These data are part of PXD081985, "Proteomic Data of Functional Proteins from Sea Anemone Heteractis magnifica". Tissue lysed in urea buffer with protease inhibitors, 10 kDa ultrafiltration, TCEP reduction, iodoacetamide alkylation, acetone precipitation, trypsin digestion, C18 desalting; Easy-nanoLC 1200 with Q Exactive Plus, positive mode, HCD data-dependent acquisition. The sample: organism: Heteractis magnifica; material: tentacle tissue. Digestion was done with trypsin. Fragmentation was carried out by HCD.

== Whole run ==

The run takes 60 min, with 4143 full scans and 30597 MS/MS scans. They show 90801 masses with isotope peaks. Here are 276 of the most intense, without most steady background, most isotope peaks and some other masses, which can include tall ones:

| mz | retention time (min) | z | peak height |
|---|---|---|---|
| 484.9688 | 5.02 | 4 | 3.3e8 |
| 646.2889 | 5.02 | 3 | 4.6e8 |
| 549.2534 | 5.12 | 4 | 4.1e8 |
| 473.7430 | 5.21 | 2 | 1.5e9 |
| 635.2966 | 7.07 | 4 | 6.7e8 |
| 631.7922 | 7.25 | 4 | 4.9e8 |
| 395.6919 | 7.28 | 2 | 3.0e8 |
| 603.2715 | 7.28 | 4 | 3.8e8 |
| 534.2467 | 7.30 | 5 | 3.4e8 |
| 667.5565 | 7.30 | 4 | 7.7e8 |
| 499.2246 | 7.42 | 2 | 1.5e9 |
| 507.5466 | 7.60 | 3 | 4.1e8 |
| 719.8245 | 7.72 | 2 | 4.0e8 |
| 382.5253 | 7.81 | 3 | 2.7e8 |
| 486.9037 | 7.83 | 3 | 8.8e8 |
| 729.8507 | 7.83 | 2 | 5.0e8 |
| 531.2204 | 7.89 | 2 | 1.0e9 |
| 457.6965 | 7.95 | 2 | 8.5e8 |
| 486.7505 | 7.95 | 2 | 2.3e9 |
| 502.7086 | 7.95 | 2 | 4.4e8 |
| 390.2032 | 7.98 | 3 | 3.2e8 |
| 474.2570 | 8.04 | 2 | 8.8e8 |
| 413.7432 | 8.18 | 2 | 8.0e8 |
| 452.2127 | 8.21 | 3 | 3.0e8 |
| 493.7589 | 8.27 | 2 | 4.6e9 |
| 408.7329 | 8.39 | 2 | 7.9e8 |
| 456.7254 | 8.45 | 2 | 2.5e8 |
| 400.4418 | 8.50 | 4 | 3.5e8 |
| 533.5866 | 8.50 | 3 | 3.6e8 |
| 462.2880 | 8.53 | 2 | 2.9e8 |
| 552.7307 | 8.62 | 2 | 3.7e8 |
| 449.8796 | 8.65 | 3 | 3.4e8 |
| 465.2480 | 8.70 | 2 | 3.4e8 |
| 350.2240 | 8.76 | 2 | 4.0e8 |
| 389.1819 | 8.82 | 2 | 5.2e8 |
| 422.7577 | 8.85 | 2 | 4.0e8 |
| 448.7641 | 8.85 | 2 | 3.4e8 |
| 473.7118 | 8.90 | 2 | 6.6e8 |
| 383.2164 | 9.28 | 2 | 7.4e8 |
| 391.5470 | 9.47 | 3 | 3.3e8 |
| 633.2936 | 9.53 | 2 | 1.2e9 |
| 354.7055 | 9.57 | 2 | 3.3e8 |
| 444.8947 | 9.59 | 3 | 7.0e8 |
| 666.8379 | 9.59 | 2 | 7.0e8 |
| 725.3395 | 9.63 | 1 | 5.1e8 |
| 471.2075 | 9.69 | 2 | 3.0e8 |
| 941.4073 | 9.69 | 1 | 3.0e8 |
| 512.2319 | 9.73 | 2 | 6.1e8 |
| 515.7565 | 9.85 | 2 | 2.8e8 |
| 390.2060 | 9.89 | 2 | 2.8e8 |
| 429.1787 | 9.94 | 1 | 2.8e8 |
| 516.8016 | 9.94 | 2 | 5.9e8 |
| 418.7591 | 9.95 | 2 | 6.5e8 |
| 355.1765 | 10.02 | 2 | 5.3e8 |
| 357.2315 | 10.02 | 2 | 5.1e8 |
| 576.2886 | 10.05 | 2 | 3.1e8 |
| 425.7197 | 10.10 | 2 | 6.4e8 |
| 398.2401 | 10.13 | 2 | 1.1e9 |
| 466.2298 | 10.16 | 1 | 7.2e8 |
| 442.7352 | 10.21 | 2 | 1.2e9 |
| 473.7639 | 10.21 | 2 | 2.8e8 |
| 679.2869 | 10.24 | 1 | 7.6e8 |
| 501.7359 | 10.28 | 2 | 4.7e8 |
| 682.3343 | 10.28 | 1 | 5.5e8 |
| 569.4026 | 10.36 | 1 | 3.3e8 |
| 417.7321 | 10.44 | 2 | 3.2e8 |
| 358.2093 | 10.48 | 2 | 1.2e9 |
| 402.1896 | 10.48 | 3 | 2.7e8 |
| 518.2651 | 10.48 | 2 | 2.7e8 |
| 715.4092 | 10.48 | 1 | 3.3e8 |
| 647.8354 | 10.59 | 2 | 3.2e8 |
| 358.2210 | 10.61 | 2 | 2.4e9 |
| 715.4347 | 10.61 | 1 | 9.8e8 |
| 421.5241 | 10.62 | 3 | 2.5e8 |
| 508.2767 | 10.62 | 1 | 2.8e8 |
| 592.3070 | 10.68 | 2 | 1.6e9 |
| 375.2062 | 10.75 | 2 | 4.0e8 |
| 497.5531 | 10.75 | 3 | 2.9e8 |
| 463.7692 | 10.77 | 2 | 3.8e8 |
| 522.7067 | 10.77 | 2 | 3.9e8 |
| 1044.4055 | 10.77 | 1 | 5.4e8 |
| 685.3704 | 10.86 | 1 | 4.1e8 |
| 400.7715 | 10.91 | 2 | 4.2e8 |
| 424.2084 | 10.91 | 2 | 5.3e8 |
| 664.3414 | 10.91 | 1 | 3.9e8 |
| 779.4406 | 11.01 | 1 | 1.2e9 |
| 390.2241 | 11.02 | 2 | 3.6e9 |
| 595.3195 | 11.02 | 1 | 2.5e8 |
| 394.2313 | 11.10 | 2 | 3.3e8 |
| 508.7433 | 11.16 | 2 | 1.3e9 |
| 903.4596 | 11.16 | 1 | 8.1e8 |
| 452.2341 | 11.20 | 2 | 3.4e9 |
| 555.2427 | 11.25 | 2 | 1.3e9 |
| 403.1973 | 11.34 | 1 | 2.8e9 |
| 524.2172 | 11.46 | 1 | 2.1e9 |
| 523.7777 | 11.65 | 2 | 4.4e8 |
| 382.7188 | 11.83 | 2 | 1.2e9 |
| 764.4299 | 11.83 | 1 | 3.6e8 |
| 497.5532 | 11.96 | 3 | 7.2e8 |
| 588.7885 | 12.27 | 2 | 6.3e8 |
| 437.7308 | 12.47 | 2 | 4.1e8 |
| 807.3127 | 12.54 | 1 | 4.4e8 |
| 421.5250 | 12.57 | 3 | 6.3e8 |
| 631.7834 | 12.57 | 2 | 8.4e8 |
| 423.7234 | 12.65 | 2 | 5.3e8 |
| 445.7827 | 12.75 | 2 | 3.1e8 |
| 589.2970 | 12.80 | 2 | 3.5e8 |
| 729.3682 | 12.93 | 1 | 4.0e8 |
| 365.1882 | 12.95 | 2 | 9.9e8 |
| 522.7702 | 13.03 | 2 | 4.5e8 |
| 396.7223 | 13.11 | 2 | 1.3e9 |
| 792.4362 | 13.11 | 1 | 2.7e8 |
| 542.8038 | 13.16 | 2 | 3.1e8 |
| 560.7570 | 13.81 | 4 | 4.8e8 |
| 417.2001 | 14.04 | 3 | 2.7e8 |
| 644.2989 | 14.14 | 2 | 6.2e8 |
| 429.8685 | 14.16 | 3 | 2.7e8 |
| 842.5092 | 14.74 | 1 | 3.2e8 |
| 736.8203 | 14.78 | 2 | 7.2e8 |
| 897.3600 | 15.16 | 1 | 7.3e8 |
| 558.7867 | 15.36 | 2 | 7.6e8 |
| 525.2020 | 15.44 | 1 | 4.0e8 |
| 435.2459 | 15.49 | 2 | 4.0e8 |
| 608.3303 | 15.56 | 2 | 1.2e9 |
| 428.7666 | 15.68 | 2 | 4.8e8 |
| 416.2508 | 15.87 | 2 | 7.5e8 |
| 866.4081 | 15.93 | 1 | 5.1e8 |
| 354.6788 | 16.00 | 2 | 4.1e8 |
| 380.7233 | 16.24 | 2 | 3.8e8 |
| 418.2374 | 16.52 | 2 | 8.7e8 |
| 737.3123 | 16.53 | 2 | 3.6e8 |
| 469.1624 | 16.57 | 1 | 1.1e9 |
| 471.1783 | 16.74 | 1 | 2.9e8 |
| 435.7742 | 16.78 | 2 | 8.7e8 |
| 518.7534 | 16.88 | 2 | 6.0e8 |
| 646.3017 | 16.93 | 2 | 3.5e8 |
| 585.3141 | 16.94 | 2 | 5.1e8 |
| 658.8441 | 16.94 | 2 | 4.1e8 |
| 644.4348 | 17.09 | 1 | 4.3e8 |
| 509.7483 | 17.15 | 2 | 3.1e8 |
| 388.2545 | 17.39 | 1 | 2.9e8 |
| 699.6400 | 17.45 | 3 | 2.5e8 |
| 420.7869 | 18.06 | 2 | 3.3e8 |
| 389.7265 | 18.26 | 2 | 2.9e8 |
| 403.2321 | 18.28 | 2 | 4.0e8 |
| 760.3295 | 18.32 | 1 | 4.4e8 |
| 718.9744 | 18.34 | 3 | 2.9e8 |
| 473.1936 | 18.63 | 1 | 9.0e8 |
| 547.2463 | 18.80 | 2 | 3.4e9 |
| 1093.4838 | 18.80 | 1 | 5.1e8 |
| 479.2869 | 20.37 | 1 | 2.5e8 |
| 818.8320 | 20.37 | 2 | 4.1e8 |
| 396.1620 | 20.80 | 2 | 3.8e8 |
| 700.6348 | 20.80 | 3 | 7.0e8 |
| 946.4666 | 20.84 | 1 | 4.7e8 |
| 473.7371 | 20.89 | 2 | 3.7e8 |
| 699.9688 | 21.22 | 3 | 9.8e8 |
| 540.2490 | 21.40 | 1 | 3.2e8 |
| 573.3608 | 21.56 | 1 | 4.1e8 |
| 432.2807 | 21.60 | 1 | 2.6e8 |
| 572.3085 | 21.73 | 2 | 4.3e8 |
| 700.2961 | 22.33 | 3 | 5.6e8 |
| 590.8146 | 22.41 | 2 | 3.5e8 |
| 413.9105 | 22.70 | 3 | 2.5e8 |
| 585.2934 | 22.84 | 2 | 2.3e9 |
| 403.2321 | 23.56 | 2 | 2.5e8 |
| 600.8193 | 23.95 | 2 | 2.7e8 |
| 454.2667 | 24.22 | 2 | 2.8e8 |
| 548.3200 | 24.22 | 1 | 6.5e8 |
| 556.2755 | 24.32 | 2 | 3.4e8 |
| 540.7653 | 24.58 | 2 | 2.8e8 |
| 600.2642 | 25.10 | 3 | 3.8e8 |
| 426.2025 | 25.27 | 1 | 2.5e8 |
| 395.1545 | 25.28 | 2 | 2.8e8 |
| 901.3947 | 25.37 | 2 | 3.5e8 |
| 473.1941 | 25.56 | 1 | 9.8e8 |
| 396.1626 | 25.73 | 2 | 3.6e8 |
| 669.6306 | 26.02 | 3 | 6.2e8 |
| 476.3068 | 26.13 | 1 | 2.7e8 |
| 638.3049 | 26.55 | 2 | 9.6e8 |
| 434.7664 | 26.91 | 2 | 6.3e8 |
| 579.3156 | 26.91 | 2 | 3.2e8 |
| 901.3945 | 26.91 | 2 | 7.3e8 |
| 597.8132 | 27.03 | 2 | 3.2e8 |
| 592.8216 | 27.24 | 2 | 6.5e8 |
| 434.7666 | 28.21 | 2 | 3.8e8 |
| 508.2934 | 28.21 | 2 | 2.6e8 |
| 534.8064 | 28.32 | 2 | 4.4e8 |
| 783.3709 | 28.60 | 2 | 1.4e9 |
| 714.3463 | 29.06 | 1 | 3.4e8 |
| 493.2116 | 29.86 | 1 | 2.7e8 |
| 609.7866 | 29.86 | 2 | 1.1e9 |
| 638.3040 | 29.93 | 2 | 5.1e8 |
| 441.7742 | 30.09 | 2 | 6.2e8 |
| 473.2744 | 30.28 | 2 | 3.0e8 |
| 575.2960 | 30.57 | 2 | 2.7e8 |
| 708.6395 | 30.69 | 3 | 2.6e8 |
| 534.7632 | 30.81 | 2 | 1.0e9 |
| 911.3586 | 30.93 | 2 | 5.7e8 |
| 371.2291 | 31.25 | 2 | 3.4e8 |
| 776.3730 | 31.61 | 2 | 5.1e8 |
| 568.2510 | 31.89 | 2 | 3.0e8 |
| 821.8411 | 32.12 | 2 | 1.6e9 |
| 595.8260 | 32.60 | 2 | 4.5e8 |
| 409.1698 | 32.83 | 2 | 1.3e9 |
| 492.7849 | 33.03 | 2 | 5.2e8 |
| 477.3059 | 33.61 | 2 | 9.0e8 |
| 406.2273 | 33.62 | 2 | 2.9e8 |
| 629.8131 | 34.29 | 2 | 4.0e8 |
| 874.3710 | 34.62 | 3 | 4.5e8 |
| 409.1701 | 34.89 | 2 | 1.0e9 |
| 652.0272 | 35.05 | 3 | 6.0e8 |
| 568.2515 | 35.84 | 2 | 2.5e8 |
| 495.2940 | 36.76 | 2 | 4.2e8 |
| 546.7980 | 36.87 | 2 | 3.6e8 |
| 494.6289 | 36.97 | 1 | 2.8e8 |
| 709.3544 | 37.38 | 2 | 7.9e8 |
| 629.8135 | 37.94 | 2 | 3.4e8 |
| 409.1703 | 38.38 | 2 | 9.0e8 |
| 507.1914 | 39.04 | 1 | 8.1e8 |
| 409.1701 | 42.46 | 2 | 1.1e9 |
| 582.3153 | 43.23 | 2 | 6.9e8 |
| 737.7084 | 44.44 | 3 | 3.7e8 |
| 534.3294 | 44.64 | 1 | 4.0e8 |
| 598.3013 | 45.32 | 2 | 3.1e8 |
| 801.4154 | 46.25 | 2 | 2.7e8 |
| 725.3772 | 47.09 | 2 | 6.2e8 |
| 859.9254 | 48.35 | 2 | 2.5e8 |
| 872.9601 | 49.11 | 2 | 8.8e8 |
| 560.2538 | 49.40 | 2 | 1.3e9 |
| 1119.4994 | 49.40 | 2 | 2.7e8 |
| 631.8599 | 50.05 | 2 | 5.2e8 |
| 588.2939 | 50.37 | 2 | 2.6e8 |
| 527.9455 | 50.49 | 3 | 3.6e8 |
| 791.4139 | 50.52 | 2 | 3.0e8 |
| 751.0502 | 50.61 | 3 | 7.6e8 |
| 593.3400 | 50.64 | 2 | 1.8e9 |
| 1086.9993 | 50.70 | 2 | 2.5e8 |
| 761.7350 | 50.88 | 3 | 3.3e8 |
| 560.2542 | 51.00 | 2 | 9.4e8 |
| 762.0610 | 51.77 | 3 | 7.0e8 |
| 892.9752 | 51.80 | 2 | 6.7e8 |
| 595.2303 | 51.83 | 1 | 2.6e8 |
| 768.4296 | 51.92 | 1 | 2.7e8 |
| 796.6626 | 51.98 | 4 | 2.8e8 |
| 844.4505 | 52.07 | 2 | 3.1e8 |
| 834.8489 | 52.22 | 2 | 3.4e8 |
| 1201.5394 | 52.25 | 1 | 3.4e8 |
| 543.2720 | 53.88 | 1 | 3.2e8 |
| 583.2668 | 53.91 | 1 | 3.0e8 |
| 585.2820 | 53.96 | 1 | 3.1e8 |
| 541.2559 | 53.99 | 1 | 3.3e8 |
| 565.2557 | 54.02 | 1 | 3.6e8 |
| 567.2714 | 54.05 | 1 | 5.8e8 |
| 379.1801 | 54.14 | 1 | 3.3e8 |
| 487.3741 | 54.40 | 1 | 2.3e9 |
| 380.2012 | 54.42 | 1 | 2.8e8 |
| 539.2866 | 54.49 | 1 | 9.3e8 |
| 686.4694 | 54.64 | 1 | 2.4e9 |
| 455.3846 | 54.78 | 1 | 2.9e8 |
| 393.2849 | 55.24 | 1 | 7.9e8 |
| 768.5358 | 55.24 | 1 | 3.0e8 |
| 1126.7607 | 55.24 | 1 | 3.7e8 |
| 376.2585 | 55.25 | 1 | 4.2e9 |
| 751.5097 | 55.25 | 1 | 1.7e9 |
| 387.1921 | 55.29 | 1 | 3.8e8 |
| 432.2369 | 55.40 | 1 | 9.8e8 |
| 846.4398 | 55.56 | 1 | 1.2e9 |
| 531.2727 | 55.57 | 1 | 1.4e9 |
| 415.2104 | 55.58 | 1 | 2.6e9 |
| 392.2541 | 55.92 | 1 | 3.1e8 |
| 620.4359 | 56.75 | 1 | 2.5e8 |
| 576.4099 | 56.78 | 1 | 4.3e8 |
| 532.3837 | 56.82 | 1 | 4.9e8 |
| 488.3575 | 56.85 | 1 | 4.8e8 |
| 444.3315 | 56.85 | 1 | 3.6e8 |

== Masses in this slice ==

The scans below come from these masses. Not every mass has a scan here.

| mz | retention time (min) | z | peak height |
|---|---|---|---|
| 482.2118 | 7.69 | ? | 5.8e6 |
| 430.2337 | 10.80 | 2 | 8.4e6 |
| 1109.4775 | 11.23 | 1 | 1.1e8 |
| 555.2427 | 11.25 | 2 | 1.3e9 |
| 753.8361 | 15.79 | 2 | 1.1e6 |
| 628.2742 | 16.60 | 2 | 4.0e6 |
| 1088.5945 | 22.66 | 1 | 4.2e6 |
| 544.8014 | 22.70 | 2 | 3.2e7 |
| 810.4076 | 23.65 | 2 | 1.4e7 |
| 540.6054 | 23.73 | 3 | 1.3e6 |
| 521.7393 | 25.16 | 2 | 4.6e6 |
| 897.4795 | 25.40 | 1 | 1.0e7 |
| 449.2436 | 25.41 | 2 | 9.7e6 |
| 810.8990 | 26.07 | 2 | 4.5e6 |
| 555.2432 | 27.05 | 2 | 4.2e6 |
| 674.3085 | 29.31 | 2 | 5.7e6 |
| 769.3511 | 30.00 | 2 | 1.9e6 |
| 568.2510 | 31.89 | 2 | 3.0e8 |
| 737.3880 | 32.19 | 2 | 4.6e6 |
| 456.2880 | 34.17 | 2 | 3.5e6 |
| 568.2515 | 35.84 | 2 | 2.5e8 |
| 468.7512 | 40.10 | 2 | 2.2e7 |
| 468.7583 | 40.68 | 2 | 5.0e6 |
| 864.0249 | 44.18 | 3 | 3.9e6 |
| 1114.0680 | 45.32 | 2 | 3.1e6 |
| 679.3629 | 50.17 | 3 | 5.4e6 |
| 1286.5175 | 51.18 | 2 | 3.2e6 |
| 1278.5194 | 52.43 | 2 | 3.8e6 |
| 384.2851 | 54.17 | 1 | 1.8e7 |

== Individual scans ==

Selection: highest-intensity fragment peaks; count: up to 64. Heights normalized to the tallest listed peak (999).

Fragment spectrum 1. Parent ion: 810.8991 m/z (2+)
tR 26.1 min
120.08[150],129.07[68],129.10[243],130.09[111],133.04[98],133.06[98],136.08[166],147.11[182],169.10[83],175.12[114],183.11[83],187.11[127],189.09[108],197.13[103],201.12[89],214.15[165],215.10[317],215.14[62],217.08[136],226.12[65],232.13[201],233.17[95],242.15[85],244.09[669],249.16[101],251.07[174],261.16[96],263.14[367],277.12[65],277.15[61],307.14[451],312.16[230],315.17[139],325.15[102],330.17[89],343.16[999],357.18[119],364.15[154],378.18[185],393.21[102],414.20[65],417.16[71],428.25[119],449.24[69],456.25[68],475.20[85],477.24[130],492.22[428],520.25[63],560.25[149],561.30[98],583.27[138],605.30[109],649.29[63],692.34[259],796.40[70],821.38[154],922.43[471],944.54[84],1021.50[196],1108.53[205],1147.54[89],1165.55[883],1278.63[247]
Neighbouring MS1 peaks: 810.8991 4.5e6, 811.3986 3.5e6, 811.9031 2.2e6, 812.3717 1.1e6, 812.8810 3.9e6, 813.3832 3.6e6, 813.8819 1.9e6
Ions assigned: 129.10: y1-H2O | 130.09: y1-NH3 | 133.04: C(cam) immonium | 147.11: y1 | 183.11: internal-VT-H2O | 187.11: a2 | 189.09: internal-ES-CO | 201.12: internal-VT | 214.15: internal-QI-CO | 215.10: b2 | 217.08: internal-ES | 242.15: internal-QI | 244.09: internal-N(deam)Q | 307.14: y2 | 312.16: internal-VTE-H2O | 315.17: a3 | 325.15: b3-H2O | 330.17: internal-VTE | 343.16: b3 | 357.18: internal-N(deam)QI | 378.18: y3 | 414.20: internal-N(deam)QIG | 475.20: y4-NH3 | 492.22: y4 | 583.27: b6-NH3 | 605.30: y5 | 692.34: y6 | 821.38: y7 | 922.43: y8 | 1021.50: y9 | 1108.53: y10 | 1147.54: y11-H2O | 1165.55: y11 | 1278.63: y12
Leading candidate: VN(deam)QIGSVTESINAC(cam)K
How sure: 0.98

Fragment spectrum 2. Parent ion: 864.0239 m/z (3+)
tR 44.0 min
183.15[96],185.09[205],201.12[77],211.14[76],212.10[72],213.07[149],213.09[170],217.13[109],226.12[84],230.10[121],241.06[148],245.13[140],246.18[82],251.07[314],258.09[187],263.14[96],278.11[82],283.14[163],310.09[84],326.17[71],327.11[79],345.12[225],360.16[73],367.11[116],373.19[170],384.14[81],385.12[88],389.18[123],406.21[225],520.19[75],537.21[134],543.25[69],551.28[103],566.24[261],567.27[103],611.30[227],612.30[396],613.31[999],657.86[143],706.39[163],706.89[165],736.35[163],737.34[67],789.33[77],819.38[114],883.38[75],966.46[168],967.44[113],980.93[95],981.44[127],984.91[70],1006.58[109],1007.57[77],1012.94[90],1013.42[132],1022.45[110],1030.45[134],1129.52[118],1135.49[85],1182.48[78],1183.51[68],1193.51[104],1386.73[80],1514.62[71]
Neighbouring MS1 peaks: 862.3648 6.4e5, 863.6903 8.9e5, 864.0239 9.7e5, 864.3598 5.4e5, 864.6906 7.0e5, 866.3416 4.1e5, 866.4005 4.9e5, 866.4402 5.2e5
Ions assigned: 230.10: a2 | 246.18: y2 | 258.09: b2 | 278.11: internal-GYG | 327.11: b3-H2O | 345.12: b3 | 384.14: b4-H2O | 389.18: y3-NH3 | 406.21: y3 | 566.24: y4 | 736.35: y6 | 789.33: y12++ | 819.38: y7-CH4SO | 883.38: y7 | 966.46: y8-CH4SO | 980.93: y16-CH4SO++ | 981.44: y16-CH4SO++ isotope | 1012.94: y16++ | 1013.42: y8-NH3 | 1030.45: y8 | 1193.51: y9
Leading candidate: C(cam)PSGYGYNLSC(cam)HYFM(ox)GIC(cam)C(cam)VK isolated at M+1
How sure: 0.98

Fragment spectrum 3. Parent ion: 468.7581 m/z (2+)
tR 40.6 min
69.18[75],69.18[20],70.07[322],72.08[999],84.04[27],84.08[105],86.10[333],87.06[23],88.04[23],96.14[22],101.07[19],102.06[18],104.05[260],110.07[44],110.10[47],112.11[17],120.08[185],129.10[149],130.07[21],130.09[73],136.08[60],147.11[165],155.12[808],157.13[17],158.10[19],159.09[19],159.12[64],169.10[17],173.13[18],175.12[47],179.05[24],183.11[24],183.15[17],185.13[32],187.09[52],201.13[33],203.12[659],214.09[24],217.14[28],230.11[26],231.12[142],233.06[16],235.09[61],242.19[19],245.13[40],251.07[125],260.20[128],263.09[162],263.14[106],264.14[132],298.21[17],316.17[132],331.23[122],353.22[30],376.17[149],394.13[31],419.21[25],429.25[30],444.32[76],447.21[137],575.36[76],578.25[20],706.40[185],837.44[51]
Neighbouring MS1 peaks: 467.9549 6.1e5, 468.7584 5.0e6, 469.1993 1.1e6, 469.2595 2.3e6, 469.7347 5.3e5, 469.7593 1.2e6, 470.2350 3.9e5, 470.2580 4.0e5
Ions assigned: 72.08: V immonium | 84.08: K-NH3 immonium | 86.10: L/I immonium | 104.05: M immonium | 129.10: y1-H2O | 130.09: y1-NH3 | 147.11: y1 | 157.13: internal-LA-CO | 185.13: internal-LA | 203.12: a2 | 217.14: internal-ML-CO | 231.12: b2 | 235.09: internal-MM-CO | 242.19: y2-H2O | 245.13: internal-ML | 260.20: y2 | 263.09: internal-MM | 298.21: internal-LAL | 316.17: internal-MLA | 331.23: y3 | 376.17: internal-MML | 394.13: internal-MMM | 429.25: internal-MLAL | 444.32: y4 | 447.21: internal-MMLA | 575.36: y5 | 706.40: y6 | 837.44: y7
Leading candidate: VMMMLALK
How sure: 0.99

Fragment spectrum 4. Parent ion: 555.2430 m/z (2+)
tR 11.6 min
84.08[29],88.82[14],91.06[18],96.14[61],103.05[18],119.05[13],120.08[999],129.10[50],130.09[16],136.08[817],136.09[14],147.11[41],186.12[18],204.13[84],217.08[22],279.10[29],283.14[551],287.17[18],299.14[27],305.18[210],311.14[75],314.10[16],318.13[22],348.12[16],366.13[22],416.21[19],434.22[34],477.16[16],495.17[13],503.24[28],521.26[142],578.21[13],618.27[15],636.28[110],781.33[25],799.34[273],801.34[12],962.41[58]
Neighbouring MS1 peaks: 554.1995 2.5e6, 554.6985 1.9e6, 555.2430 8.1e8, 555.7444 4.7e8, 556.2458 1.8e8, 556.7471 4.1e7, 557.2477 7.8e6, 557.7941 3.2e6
Ions assigned: 84.08: K-NH3 immonium | 120.08: F immonium | 129.10: y1-H2O | 130.09: y1-NH3 | 136.08: Y immonium | 147.11: y1 | 186.12: y2-H2O | 204.13: y2 | 217.08: internal-SE | 279.10: internal-YD | 283.14: a2 | 287.17: y3-H2O | 305.18: y3 | 311.14: b2 | 318.13: internal-SET | 348.12: internal-YDS-H2O | 366.13: internal-YDS | 416.21: y4-H2O | 434.22: y4 | 495.17: internal-YDSE | 503.24: y5-H2O | 521.26: y5 | 618.27: y6-H2O | 636.28: y6 | 781.33: y7-H2O | 799.34: y7 | 962.41: y8
Leading candidate: FYYDSETGK
How sure: 0.99

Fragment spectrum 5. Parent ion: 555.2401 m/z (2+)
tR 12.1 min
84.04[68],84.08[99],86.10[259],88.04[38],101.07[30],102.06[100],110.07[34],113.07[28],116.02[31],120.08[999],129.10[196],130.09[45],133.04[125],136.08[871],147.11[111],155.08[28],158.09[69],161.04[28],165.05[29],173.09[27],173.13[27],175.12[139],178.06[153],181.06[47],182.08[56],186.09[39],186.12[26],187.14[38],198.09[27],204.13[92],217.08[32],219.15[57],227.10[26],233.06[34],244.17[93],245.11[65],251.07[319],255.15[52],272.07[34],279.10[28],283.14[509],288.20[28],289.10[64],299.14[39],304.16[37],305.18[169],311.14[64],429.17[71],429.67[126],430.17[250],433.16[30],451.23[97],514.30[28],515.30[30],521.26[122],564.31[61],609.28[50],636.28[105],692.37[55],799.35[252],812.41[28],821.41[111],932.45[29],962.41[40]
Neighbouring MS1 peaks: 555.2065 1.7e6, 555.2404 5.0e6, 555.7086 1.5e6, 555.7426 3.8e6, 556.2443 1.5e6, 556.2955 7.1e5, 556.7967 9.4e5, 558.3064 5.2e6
The same precursor as scan 4. The peaks in common include scan 4's b2, y1, y2, y3, y5, y6, y7 and y8.
Ions assigned: 84.04: E-H2O immonium | 84.08: K-NH3 immonium | 88.04: D immonium | 102.06: E immonium | 120.08: F immonium | 129.10: y1-H2O | 130.09: y1-NH3 | 136.08: Y immonium | 147.11: y1 | 186.12: y2-H2O | 204.13: y2 | 217.08: internal-SE | 279.10: internal-YD | 283.14: a2 | 305.18: y3 | 311.14: b2 | 521.26: y5 | 636.28: y6 | 799.35: y7 | 962.41: y8
Leading candidate: FYYDSETGK
How sure: 0.90

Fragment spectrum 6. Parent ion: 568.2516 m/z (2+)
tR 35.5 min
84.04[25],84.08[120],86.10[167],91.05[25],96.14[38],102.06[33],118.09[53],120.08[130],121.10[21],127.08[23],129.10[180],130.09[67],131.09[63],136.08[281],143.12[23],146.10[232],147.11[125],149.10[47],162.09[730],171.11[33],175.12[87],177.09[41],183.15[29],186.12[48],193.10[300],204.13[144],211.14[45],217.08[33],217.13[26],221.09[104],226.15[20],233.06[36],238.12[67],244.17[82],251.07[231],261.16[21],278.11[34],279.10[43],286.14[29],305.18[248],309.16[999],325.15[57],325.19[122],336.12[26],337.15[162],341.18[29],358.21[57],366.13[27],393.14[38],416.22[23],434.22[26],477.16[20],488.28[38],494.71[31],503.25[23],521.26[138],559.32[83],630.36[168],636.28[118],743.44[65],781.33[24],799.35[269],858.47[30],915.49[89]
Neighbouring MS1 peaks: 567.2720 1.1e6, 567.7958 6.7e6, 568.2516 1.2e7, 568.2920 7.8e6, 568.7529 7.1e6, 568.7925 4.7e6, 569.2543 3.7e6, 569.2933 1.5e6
Relative to scan 4, the neutral mass is about 26.02 Da heavier. The peaks in common include that scan's y1, y2, y3, y4, y5, y6 and y7. Shifted by that mass: that scan's b2 to 337.15.
Ions assigned: 84.04: E-H2O immonium | 84.08: K-NH3 immonium | 102.06: E immonium | 120.08: F immonium | 129.10: y1-H2O | 130.09: y1-NH3 | 136.08: Y immonium | 146.10: a1 | 147.11: y1 | 186.12: y2-H2O | 204.13: y2 | 217.08: internal-SE | 279.10: internal-YD | 305.18: y3 | 309.16: a2 | 337.15: b2 | 366.13: internal-YDS | 416.22: y4-H2O | 434.22: y4 | 503.25: y5-H2O | 521.26: y5 | 636.28: y6 | 781.33: y7-H2O | 799.35: y7
Leading candidate: (+26)-FYYDSETGK
How sure: 0.75

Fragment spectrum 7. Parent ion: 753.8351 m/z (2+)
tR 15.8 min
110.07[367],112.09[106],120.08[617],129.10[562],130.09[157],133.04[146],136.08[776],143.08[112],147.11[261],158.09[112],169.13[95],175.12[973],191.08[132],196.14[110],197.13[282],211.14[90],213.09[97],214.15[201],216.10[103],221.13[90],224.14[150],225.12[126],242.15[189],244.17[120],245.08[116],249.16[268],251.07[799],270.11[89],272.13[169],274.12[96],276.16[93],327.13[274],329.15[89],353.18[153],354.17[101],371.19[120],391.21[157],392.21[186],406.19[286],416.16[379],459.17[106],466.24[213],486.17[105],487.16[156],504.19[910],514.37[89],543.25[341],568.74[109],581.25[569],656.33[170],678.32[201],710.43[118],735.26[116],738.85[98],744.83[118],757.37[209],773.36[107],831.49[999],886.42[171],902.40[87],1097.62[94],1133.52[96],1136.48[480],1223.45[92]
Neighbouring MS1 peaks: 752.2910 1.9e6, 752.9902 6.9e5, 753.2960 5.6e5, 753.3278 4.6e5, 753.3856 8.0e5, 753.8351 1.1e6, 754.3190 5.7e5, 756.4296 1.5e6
Ions assigned: 112.09: R-NH3 immonium | 120.08: F immonium | 133.04: C(cam) immonium | 158.09: y1-NH3 | 175.12: y1 | 214.15: a2 | 224.14: b2-H2O | 225.12: b2-NH3 | 242.15: b2 | 270.11: internal-PDG | 327.13: internal-NPD | 353.18: b3-H2O | 354.17: b3-NH3 | 371.19: b3 | 391.21: y3-H2O | 459.17: internal-PSC(cam)N | 466.24: y4 | 487.16: internal-C(cam)NPD | 568.74: y10++ | 678.32: y6 | 744.83: p-H2O++ | 1136.48: y10
Leading candidate: QLEPSC(cam)NPDGSFR
How sure: 0.90

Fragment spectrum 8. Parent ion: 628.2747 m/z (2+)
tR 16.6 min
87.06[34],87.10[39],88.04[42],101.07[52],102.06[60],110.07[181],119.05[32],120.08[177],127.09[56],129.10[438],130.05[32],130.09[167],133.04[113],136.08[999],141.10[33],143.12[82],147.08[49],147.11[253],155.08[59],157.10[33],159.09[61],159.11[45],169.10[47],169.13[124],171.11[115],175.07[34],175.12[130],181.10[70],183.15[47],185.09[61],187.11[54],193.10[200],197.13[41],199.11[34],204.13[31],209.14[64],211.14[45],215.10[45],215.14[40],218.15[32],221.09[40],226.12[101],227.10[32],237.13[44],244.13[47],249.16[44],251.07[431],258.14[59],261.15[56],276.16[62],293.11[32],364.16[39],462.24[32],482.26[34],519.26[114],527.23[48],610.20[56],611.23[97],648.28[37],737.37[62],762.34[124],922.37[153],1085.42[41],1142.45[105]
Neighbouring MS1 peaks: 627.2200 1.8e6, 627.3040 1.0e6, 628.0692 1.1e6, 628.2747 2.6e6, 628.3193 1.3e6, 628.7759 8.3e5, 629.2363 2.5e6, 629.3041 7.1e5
Ions assigned: 87.06: N immonium | 102.06: E immonium | 129.10: y1-H2O | 130.09: y1-NH3 | 133.04: C(cam) immonium | 136.08: Y immonium | 143.12: a2 | 147.11: y1 | 159.09: W immonium | 171.11: b2 | 258.14: y2-H2O | 276.16: y2 | 462.24: y3 | 519.26: y4 | 762.34: y6 | 922.37: y7 | 1142.45: y9
Leading candidate: LGYC(cam)NEGWEK
How sure: 0.99

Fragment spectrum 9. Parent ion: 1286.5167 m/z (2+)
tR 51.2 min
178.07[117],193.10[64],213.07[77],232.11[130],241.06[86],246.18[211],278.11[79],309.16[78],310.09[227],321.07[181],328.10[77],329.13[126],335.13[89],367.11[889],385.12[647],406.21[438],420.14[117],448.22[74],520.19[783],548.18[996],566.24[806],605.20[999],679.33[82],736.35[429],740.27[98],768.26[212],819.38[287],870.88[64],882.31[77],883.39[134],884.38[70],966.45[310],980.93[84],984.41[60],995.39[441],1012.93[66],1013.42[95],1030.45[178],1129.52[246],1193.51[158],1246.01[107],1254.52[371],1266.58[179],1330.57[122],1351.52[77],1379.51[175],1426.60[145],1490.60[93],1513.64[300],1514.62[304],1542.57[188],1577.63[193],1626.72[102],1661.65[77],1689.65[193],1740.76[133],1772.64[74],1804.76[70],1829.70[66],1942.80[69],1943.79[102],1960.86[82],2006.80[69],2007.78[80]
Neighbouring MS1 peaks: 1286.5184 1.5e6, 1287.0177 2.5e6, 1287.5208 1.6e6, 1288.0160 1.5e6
Ions assigned: 213.07: a2 | 241.06: b2 | 246.18: y2 | 278.11: internal-YN | 310.09: b3-H2O | 321.07: internal-C(cam)C(cam) | 328.10: b3 | 335.13: internal-GYN | 367.11: b4-H2O | 385.12: b4 | 406.21: y3 | 420.14: internal-C(cam)C(cam)V | 448.22: internal-GYNL | 520.19: a5 | 548.18: b5 | 566.24: y4 | 605.20: b6 | 679.33: y5 | 736.35: y6 | 740.27: a7 | 768.26: b7 | 819.38: y7-CH4SO | 882.31: b8 | 883.39: y7 | 966.45: y8-CH4SO | 980.93: y16-CH4SO++ | 984.41: y15++ | 995.39: b9 | 1012.93: y16++ | 1013.42: y8-NH3 | 1030.45: y8 | 1129.52: y9-CH4SO | 1193.51: y9 | 1254.52: p-CH4SO++ | 1266.58: y10-CH4SO | 1330.57: y10 | 1351.52: a12 | 1379.51: b12 | 1426.60: y11-CH4SO | 1490.60: y11 | 1513.64: y12-CH4SO | 1542.57: b13 | 1577.63: y12 | 1626.72: y13-CH4SO | 1661.65: a14 | 1689.65: b14 | 1740.76: y14-CH4SO | 1804.76: y14 | 1829.70: b16-CH4SO | 1942.80: b17-CH4SO | 1943.79: b17-CH4SO isotope | 1960.86: y16-CH4SO
Leading candidate: C(pyrocam)PSGYGYNLSC(cam)HYFM(ox)GIC(cam)C(cam)VK
How sure: 0.75

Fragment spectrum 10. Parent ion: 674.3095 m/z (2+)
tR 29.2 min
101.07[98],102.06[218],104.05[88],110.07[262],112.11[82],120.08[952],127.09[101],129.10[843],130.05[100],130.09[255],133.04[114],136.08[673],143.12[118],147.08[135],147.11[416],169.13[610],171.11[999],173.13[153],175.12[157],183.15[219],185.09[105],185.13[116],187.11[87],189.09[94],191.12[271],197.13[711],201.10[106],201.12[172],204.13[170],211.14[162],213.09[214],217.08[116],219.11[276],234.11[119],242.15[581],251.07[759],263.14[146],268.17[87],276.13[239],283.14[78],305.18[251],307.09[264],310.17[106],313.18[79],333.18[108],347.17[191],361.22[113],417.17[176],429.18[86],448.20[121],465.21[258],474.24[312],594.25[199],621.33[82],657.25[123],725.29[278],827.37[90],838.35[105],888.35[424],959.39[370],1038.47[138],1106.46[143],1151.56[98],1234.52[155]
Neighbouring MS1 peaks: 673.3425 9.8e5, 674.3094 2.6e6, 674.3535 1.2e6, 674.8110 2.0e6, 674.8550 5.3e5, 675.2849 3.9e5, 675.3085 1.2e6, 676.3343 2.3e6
Ions assigned: 102.06: E immonium | 104.05: M immonium | 120.08: F immonium | 129.10: y1-H2O | 130.09: y1-NH3 | 133.04: C(cam) immonium | 136.08: Y immonium | 143.12: a2 | 147.11: y1 | 171.11: b2 | 191.12: internal-AF-CO | 201.12: y2-NH3 | 219.11: internal-AF | 242.15: b3 | 276.13: internal-GAF | 305.18: y3 | 347.17: internal-GAFA | 465.21: y4 | 594.25: y5 | 725.29: y6 | 888.35: y7 | 959.39: y8 | 1106.46: y9 | 1234.52: y11
Leading candidate: IGAFAYMEC(cam)SAK
How sure: 0.99

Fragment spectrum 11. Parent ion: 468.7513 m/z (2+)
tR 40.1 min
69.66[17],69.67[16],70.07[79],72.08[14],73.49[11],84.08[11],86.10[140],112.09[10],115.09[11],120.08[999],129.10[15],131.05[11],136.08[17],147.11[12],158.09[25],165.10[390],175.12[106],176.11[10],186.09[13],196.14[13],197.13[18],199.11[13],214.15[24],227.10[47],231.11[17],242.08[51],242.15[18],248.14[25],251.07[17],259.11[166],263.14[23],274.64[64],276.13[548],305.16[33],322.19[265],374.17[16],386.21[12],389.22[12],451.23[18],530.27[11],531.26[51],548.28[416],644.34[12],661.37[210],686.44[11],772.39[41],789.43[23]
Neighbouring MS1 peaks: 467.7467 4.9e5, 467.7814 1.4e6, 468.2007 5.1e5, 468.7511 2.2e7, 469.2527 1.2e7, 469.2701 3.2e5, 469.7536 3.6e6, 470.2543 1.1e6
Ions assigned: 70.07: P immonium | 86.10: L/I immonium | 112.09: R-NH3 immonium | 120.08: F immonium | 158.09: y1-NH3 | 175.12: y1 | 199.11: internal-PE-CO | 214.15: internal-QI-CO | 227.10: internal-PE | 242.15: internal-QI | 248.14: a2 | 259.11: b2-NH3 | 274.64: y4++ | 276.13: b2 | 305.16: y2-NH3 | 322.19: y2 | 374.17: internal-PEF | 386.21: y6-H2O++ | 389.22: b3 | 451.23: y3 | 530.27: y4-H2O | 531.26: y4-NH3 | 548.28: y4 | 644.34: y5-NH3 | 661.37: y5 | 772.39: y6-NH3 | 789.43: y6
Leading candidate: FQIPEFR
How sure: 0.98

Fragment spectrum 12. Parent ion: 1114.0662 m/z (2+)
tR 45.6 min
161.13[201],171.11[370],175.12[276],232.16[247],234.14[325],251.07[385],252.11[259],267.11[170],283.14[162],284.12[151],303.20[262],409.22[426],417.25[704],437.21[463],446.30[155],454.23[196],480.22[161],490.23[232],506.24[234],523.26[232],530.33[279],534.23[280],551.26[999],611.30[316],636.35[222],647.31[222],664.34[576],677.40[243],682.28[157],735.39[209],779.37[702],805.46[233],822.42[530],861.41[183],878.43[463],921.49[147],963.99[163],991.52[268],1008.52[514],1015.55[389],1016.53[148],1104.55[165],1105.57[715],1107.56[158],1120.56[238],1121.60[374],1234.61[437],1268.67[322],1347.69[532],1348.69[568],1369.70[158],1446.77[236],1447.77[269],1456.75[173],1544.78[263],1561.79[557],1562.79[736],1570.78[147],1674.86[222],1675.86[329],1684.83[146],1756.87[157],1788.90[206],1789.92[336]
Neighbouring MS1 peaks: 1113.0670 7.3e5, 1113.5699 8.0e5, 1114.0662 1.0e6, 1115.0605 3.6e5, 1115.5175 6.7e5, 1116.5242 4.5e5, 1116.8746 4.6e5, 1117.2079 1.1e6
Ions assigned: 171.11: b2 | 234.14: y2 | 446.30: y4 | 454.23: b5-H2O | 735.39: y7 | 822.42: y8 | 921.49: y9 | 1008.52: y10 | 1121.60: y11 | 1268.67: y12 | 1456.75: y14 | 1570.78: y15 | 1684.83: y16
Leading candidate: AVATEANNSTFISVSSSDLVSK
How sure: 0.90

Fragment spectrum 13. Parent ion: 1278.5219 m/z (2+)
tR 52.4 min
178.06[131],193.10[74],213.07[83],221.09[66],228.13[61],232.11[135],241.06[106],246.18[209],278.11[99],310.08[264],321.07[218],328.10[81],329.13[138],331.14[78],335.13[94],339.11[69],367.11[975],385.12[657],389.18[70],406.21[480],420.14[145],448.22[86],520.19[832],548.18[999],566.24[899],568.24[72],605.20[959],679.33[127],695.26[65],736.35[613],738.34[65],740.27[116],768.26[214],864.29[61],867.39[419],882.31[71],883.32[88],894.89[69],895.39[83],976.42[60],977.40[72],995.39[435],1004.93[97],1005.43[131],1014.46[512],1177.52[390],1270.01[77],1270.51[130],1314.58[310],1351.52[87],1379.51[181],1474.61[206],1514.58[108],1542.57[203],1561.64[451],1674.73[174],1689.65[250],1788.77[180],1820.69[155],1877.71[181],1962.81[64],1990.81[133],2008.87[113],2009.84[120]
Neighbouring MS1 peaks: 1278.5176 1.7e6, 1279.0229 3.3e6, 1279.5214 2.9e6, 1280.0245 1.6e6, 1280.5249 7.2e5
Ions assigned: 193.10: internal-GY-CO | 213.07: a2 | 221.09: internal-GY | 228.13: internal-NL | 241.06: b2 | 246.18: y2 | 278.11: internal-YN | 310.08: b3-H2O | 321.07: internal-C(cam)C(cam) | 328.10: b3 | 331.14: internal-GIC(cam) | 335.13: internal-GYN | 367.11: b4-H2O | 385.12: b4 | 389.18: y3-NH3 | 406.21: y3 | 420.14: internal-C(cam)C(cam)V | 448.22: internal-GYNL | 520.19: a5 | 548.18: b5 | 566.24: y4 | 605.20: b6 | 679.33: y5 | 736.35: y6 | 740.27: a7 | 768.26: b7 | 864.29: b8-H2O | 867.39: y7 | 882.31: b8 | 894.89: y14++ | 895.39: y14++ isotope | 976.42: y15++ | 995.39: b9 | 1004.93: y16++ | 1005.43: y16++ isotope | 1014.46: y8 | 1177.52: y9 | 1270.01: p-NH3++ | 1270.51: p-NH3++ isotope | 1314.58: y10 | 1351.52: a12 | 1379.51: b12 | 1474.61: y11 | 1514.58: a13 | 1542.57: b13 | 1561.64: y12 | 1674.73: y13 | 1689.65: b14 | 1788.77: y14 | 1820.69: b15 | 1877.71: b16
Leading candidate: C(pyrocam)PSGYGYNLSC(cam)HYFMGIC(cam)C(cam)VK
How sure: 0.75

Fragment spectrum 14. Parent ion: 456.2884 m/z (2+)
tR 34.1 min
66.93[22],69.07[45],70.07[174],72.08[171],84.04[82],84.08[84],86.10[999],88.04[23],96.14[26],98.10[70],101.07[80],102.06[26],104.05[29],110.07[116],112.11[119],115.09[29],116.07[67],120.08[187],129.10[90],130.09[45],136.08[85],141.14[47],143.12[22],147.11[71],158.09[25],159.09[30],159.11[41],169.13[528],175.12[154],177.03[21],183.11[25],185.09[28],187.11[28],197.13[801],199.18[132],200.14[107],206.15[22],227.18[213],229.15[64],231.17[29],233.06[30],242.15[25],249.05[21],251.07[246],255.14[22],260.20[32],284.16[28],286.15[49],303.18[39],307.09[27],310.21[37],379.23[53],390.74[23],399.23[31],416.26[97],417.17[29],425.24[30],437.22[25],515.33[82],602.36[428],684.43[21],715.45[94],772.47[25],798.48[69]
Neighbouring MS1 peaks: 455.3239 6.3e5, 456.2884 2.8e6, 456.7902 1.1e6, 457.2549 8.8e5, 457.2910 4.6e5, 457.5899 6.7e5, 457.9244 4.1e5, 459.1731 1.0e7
Ions assigned: 72.08: V immonium | 84.04: Q-NH3 immonium | 86.10: L/I immonium | 101.07: Q immonium | 112.11: a1 | 158.09: y1-NH3 | 159.11: internal-SV-CO | 169.13: a2 | 175.12: y1 | 187.11: internal-SV | 197.13: b2 | 242.15: internal-IQ | 286.15: y2-NH3 | 303.18: y2 | 310.21: b3 | 379.23: b4-H2O | 399.23: y3-NH3 | 416.26: y3 | 515.33: y4 | 602.36: y5 | 715.45: y6 | 772.47: y7
Leading candidate: (+26)-IGISVIQR
How sure: 0.85

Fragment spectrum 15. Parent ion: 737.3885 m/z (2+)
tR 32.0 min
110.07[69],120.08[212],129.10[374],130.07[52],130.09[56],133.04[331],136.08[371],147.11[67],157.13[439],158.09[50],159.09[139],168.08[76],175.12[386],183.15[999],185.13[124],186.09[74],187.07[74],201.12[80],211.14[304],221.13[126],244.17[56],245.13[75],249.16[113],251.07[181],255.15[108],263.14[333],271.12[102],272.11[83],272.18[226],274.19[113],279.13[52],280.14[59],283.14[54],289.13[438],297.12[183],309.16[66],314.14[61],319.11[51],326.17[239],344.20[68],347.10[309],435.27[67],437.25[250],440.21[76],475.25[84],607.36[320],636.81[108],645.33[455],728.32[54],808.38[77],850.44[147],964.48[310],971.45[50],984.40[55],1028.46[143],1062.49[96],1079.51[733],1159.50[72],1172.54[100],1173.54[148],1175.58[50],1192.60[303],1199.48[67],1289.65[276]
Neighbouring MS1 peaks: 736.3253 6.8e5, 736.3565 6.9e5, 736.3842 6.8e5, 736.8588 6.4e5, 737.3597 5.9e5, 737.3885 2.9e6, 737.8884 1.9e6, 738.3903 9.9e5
Ions assigned: 136.08: Y immonium | 157.13: a2 | 158.09: y1-NH3 | 175.12: y1 | 185.13: b2 | 274.19: y2 | 326.17: internal-PLD | 437.25: y3 | 440.21: internal-PLDN | 607.36: y5 | 636.81: y11-NH3++ | 645.33: y11++ | 850.44: y7 | 964.48: y8 | 1062.49: y9-NH3 | 1079.51: y9 | 1175.58: y10-NH3 | 1192.60: y10 | 1289.65: y11
Leading candidate: AIPLDNNEGIYVR
How sure: 0.99

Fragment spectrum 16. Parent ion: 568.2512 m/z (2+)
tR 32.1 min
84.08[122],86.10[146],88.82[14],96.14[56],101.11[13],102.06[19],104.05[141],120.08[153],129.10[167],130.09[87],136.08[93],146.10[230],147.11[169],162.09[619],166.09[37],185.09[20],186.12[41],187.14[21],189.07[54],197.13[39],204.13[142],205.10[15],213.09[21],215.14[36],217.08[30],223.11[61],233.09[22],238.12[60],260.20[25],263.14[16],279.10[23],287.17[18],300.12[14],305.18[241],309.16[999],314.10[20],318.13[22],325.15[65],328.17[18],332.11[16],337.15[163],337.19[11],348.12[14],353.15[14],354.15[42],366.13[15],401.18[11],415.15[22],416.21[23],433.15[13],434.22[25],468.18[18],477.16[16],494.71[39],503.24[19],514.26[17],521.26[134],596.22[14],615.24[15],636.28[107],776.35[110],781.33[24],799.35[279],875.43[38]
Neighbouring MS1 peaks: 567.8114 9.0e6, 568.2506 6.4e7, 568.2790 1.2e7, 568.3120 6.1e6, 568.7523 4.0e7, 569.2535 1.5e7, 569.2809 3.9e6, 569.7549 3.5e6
Compared with scan 4, this peptide measures about 26.02 Da heavier. Recurring here: that scan's y1, y2, y3, y4, y5, y6 and y7. Shifted by that mass: that scan's b2 to 337.15.
Ions assigned: 84.08: K-NH3 immonium | 101.11: K immonium | 102.06: E immonium | 120.08: F immonium | 129.10: y1-H2O | 130.09: y1-NH3 | 136.08: Y immonium | 146.10: a1 | 147.11: y1 | 186.12: y2-H2O | 204.13: y2 | 217.08: internal-SE | 279.10: internal-YD | 287.17: y3-H2O | 300.12: internal-SET-H2O | 305.18: y3 | 309.16: a2 | 314.10: internal-DSE-H2O | 318.13: internal-SET | 332.11: internal-DSE | 337.15: b2 | 348.12: internal-YDS-H2O | 366.13: internal-YDS | 416.21: y4-H2O | 433.15: internal-DSET | 434.22: y4 | 503.24: y5-H2O | 521.26: y5 | 615.24: b4 | 636.28: y6 | 781.33: y7-H2O | 799.35: y7
Leading candidate: (+26)-FYYDSETGK
How sure: 0.80

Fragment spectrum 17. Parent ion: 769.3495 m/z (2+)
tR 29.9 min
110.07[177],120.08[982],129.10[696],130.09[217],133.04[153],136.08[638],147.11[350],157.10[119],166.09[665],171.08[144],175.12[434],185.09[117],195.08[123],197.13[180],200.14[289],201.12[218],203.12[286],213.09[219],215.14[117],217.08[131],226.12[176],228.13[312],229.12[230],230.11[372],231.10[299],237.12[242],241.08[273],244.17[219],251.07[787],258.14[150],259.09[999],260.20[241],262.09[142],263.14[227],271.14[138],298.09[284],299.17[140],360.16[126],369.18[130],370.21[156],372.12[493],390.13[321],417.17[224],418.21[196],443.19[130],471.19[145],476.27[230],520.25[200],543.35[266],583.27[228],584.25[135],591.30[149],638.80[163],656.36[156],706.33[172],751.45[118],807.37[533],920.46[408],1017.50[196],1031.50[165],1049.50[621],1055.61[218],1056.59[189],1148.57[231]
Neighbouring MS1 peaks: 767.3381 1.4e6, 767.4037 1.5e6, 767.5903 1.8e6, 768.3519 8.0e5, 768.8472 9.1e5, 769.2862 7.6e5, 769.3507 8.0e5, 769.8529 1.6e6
Ions assigned: 129.10: y1-H2O | 130.09: y1-NH3 | 147.11: y1 | 231.10: a2 | 241.08: b2-H2O | 259.09: b2 | 260.20: y2 | 360.16: internal-EMV | 372.12: b3-H2O | 390.13: b3 | 471.19: b4-H2O | 476.27: y4 | 591.30: y5 | 706.33: y6 | 807.37: y7 | 920.46: y8 | 1031.50: y9-H2O | 1049.50: y9 | 1148.57: y10
Leading candidate: EEMVEITDDSELK
How sure: 0.99

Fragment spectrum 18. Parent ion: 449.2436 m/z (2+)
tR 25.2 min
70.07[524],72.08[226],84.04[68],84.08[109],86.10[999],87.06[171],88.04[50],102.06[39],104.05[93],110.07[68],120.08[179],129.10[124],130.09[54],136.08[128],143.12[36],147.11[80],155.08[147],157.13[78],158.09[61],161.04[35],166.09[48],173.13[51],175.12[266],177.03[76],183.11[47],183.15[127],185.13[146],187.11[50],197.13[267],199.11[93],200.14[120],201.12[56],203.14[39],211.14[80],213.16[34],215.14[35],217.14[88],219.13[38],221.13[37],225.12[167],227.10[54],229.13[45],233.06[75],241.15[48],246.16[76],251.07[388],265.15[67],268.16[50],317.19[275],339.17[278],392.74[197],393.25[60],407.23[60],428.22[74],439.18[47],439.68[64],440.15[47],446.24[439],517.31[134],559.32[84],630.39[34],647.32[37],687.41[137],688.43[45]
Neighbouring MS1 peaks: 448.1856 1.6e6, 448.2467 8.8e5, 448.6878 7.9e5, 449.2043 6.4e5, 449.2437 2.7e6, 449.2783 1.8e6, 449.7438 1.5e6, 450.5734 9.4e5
Ions assigned: 84.04: a1 | 86.10: L/I immonium | 87.06: N immonium | 102.06: E immonium | 158.09: y1-NH3 | 175.12: y1 | 197.13: a2 | 225.12: b2 | 229.13: y2-NH3 | 246.16: y2 | 317.19: y3 | 339.17: b3 | 428.22: y4-H2O | 446.24: y4 | 559.32: y5
Leading candidate: (pyro)-QLNIEAAR
How sure: 0.99

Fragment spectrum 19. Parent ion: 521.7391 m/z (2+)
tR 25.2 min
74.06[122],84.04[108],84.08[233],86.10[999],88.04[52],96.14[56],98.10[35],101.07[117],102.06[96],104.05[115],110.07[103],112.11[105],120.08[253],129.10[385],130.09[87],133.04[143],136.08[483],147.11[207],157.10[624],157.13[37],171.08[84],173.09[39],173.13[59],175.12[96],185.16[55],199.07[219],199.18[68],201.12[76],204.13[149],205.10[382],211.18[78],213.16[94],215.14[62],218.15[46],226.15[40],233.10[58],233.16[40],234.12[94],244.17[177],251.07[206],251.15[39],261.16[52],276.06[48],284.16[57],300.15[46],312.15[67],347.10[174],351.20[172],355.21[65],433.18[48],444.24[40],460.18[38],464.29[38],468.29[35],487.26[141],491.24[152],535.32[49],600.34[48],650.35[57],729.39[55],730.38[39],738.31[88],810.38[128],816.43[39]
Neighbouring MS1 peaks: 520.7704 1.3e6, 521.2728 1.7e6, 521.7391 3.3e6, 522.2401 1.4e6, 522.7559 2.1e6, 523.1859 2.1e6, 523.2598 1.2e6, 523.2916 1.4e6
Ions assigned: 74.06: a1 | 84.08: K-NH3 immonium | 86.10: L/I immonium | 88.04: D immonium | 104.05: M immonium | 120.08: F immonium | 129.10: y1-H2O | 130.09: y1-NH3 | 133.04: C(cam) immonium | 147.11: y1 | 204.13: y2 | 205.10: a2 | 233.10: b2 | 300.15: internal-DAL | 347.10: internal-C(cam)DA | 351.20: y3 | 460.18: internal-C(cam)DAL | 464.29: y4 | 535.32: y5 | 650.35: y6 | 810.38: y7
Leading candidate: TMC(cam)DALFGK
How sure: 0.99

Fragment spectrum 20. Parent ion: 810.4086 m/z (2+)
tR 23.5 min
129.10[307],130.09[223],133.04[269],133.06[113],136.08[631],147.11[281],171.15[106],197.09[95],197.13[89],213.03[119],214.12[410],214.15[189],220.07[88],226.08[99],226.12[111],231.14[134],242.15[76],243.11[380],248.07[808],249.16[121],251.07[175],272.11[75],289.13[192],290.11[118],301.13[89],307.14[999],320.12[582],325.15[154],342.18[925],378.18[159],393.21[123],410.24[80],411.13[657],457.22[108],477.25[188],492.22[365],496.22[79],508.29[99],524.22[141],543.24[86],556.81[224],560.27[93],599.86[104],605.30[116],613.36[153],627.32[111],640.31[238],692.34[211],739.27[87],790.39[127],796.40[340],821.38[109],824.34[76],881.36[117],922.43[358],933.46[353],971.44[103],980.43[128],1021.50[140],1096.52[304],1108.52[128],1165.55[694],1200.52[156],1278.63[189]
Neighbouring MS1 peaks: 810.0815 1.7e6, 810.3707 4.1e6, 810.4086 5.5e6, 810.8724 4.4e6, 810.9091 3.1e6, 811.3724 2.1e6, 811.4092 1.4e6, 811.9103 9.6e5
Against scan 1, this peptide measures about 0.98 Da lighter. Shared peaks include scan 1's y5, y6, y7, y8, y9, y10, y11 and y12. Moved by the same mass: scan 1's b2 to 214.12, b3 to 342.18.
Ions assigned: 129.10: y1-H2O | 130.09: y1-NH3 | 133.04: C(cam) immonium | 147.11: y1 | 197.09: b2-NH3 | 214.12: b2 | 289.13: y2-H2O | 290.11: y2-NH3 | 307.14: y2 | 325.15: b3-NH3 | 342.18: b3 | 378.18: y3 | 492.22: y4 | 605.30: y5 | 692.34: y6 | 821.38: y7 | 922.43: y8 | 1021.50: y9 | 1108.52: y10 | 1165.55: y11 | 1278.63: y12
Leading candidate: VNQIGSVTESINAC(cam)K
How sure: 0.99

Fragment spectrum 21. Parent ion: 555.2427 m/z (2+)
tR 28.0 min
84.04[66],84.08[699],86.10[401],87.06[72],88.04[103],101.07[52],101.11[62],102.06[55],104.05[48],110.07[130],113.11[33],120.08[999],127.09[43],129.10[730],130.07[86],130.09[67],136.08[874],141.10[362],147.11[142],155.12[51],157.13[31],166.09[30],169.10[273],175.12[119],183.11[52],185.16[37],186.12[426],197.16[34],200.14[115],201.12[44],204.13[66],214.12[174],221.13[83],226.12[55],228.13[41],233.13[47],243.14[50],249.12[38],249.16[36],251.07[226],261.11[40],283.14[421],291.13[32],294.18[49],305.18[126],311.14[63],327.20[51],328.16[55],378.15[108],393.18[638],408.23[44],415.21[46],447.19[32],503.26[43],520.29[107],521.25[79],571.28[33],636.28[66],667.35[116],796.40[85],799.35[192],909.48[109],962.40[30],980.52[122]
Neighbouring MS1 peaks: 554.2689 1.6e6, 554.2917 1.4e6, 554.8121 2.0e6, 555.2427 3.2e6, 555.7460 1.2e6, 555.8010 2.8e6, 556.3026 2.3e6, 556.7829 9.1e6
The same precursor as scan 4, but 16 min later. Recurring here: scan 4's b2, y1, y2, y3, y5, y6, y7 and y8.
Ions assigned: 84.04: E-H2O immonium | 84.08: K-NH3 immonium | 88.04: D immonium | 101.11: K immonium | 102.06: E immonium | 120.08: F immonium | 129.10: y1-H2O | 130.09: y1-NH3 | 136.08: Y immonium | 147.11: y1 | 186.12: y2-H2O | 204.13: y2 | 283.14: a2 | 305.18: y3 | 311.14: b2 | 521.25: y5 | 636.28: y6 | 799.35: y7 | 962.40: y8
Leading candidate: FYYDSETGK
How sure: 0.95

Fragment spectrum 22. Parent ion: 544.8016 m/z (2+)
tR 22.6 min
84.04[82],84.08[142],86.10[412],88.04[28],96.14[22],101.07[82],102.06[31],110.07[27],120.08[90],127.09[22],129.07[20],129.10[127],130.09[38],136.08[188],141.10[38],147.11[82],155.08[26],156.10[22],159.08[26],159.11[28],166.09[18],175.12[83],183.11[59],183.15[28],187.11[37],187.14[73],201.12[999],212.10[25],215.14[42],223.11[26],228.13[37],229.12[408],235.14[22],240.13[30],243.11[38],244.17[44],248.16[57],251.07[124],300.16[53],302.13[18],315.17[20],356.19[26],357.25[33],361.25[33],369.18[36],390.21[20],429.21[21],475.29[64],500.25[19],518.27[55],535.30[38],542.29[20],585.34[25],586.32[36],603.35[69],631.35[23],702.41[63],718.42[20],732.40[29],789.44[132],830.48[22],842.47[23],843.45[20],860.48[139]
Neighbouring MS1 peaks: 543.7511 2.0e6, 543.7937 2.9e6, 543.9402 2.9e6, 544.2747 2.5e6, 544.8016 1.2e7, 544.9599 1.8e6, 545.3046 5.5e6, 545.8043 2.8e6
Ions assigned: 84.04: Q-NH3 immonium | 84.08: K-NH3 immonium | 86.10: L/I immonium | 88.04: a1 | 101.07: Q immonium | 129.10: y1-H2O | 130.09: y1-NH3 | 147.11: y1 | 159.08: internal-AS | 159.11: internal-SV-CO | 187.11: internal-SV | 187.14: internal-LT-CO | 201.12: a2 | 215.14: internal-LT | 228.13: internal-VQ | 229.12: b2 | 243.11: internal-QN | 248.16: y2 | 300.16: b3 | 315.17: internal-SVQ | 356.19: internal-QNL | 361.25: y3 | 369.18: b4-H2O | 429.21: internal-SVQN | 475.29: y4 | 585.34: y5-H2O | 586.32: y5-NH3 | 603.35: y5 | 702.41: y6 | 789.44: y7 | 842.47: y8-H2O | 843.45: y8-NH3 | 860.48: y8
Leading candidate: DLASVQNLTK
How sure: 0.99

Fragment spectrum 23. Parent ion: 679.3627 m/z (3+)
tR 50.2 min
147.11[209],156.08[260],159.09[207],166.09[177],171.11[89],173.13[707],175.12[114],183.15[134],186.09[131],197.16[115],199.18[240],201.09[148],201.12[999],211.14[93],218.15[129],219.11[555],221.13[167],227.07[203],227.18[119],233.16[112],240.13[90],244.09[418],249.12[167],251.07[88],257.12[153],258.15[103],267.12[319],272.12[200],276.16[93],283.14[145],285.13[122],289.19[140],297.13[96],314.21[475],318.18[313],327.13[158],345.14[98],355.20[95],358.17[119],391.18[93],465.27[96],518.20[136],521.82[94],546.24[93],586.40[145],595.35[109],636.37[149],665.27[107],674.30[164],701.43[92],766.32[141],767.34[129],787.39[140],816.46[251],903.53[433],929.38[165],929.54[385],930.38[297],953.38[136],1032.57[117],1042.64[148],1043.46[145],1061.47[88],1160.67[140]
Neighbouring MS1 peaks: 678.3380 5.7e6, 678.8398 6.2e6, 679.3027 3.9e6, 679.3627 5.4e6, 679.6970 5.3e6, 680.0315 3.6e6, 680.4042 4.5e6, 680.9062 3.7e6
Ions assigned: 147.11: y1 | 201.12: y2-NH3 | 218.15: y2 | 227.07: b2-NH3 | 244.09: b2 | 272.12: internal-AEA | 289.19: y3 | 318.18: internal-FVA | 327.13: b3-H2O | 345.14: b3 | 355.20: internal-KEP | 636.37: y6 | 903.53: y9 | 1032.57: y10 | 1160.67: y11
Leading candidate: DQTFAEAIKEPGITFVAAK
How sure: 0.99

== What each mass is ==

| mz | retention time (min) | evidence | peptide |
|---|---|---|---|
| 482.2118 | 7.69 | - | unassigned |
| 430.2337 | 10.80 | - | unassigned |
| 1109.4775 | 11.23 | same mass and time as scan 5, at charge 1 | FYYDSETGK |
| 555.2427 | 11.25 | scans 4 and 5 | FYYDSETGK |
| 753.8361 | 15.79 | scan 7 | QLEPSC(cam)NPDGSFR |
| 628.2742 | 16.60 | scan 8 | LGYC(cam)NEGWEK |
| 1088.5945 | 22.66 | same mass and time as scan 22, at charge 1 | DLASVQNLTK |
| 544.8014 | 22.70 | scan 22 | DLASVQNLTK |
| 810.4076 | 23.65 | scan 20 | VNQIGSVTESINAC(cam)K |
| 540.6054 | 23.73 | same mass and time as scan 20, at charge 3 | VNQIGSVTESINAC(cam)K |
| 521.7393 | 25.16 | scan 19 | TMC(cam)DALFGK |
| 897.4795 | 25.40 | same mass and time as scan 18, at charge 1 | (pyro)-QLNIEAAR |
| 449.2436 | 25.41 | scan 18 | (pyro)-QLNIEAAR |
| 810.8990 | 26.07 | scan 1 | VN(deam)QIGSVTESINAC(cam)K |
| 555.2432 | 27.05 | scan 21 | FYYDSETGK |
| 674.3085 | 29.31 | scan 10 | IGAFAYMEC(cam)SAK |
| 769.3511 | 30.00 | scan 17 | EEMVEITDDSELK |
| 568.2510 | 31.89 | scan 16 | (+26)-FYYDSETGK (uncertain) |
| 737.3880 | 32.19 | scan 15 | AIPLDNNEGIYVR |
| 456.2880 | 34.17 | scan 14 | (+26)-IGISVIQR |
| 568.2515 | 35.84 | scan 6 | (+26)-FYYDSETGK (uncertain) |
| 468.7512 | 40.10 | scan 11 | FQIPEFR |
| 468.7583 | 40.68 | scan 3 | VMMMLALK |
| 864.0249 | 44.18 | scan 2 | C(cam)PSGYGYNLSC(cam)HYFM(ox)GIC(cam)C(cam)VK isolated at M+1 |
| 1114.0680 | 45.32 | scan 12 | AVATEANNSTFISVSSSDLVSK |
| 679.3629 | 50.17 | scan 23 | DQTFAEAIKEPGITFVAAK |
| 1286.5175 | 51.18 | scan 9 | C(pyrocam)PSGYGYNLSC(cam)HYFM(ox)GIC(cam)C(cam)VK (uncertain) |
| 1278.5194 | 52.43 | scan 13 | C(pyrocam)PSGYGYNLSC(cam)HYFMGIC(cam)C(cam)VK (uncertain) |
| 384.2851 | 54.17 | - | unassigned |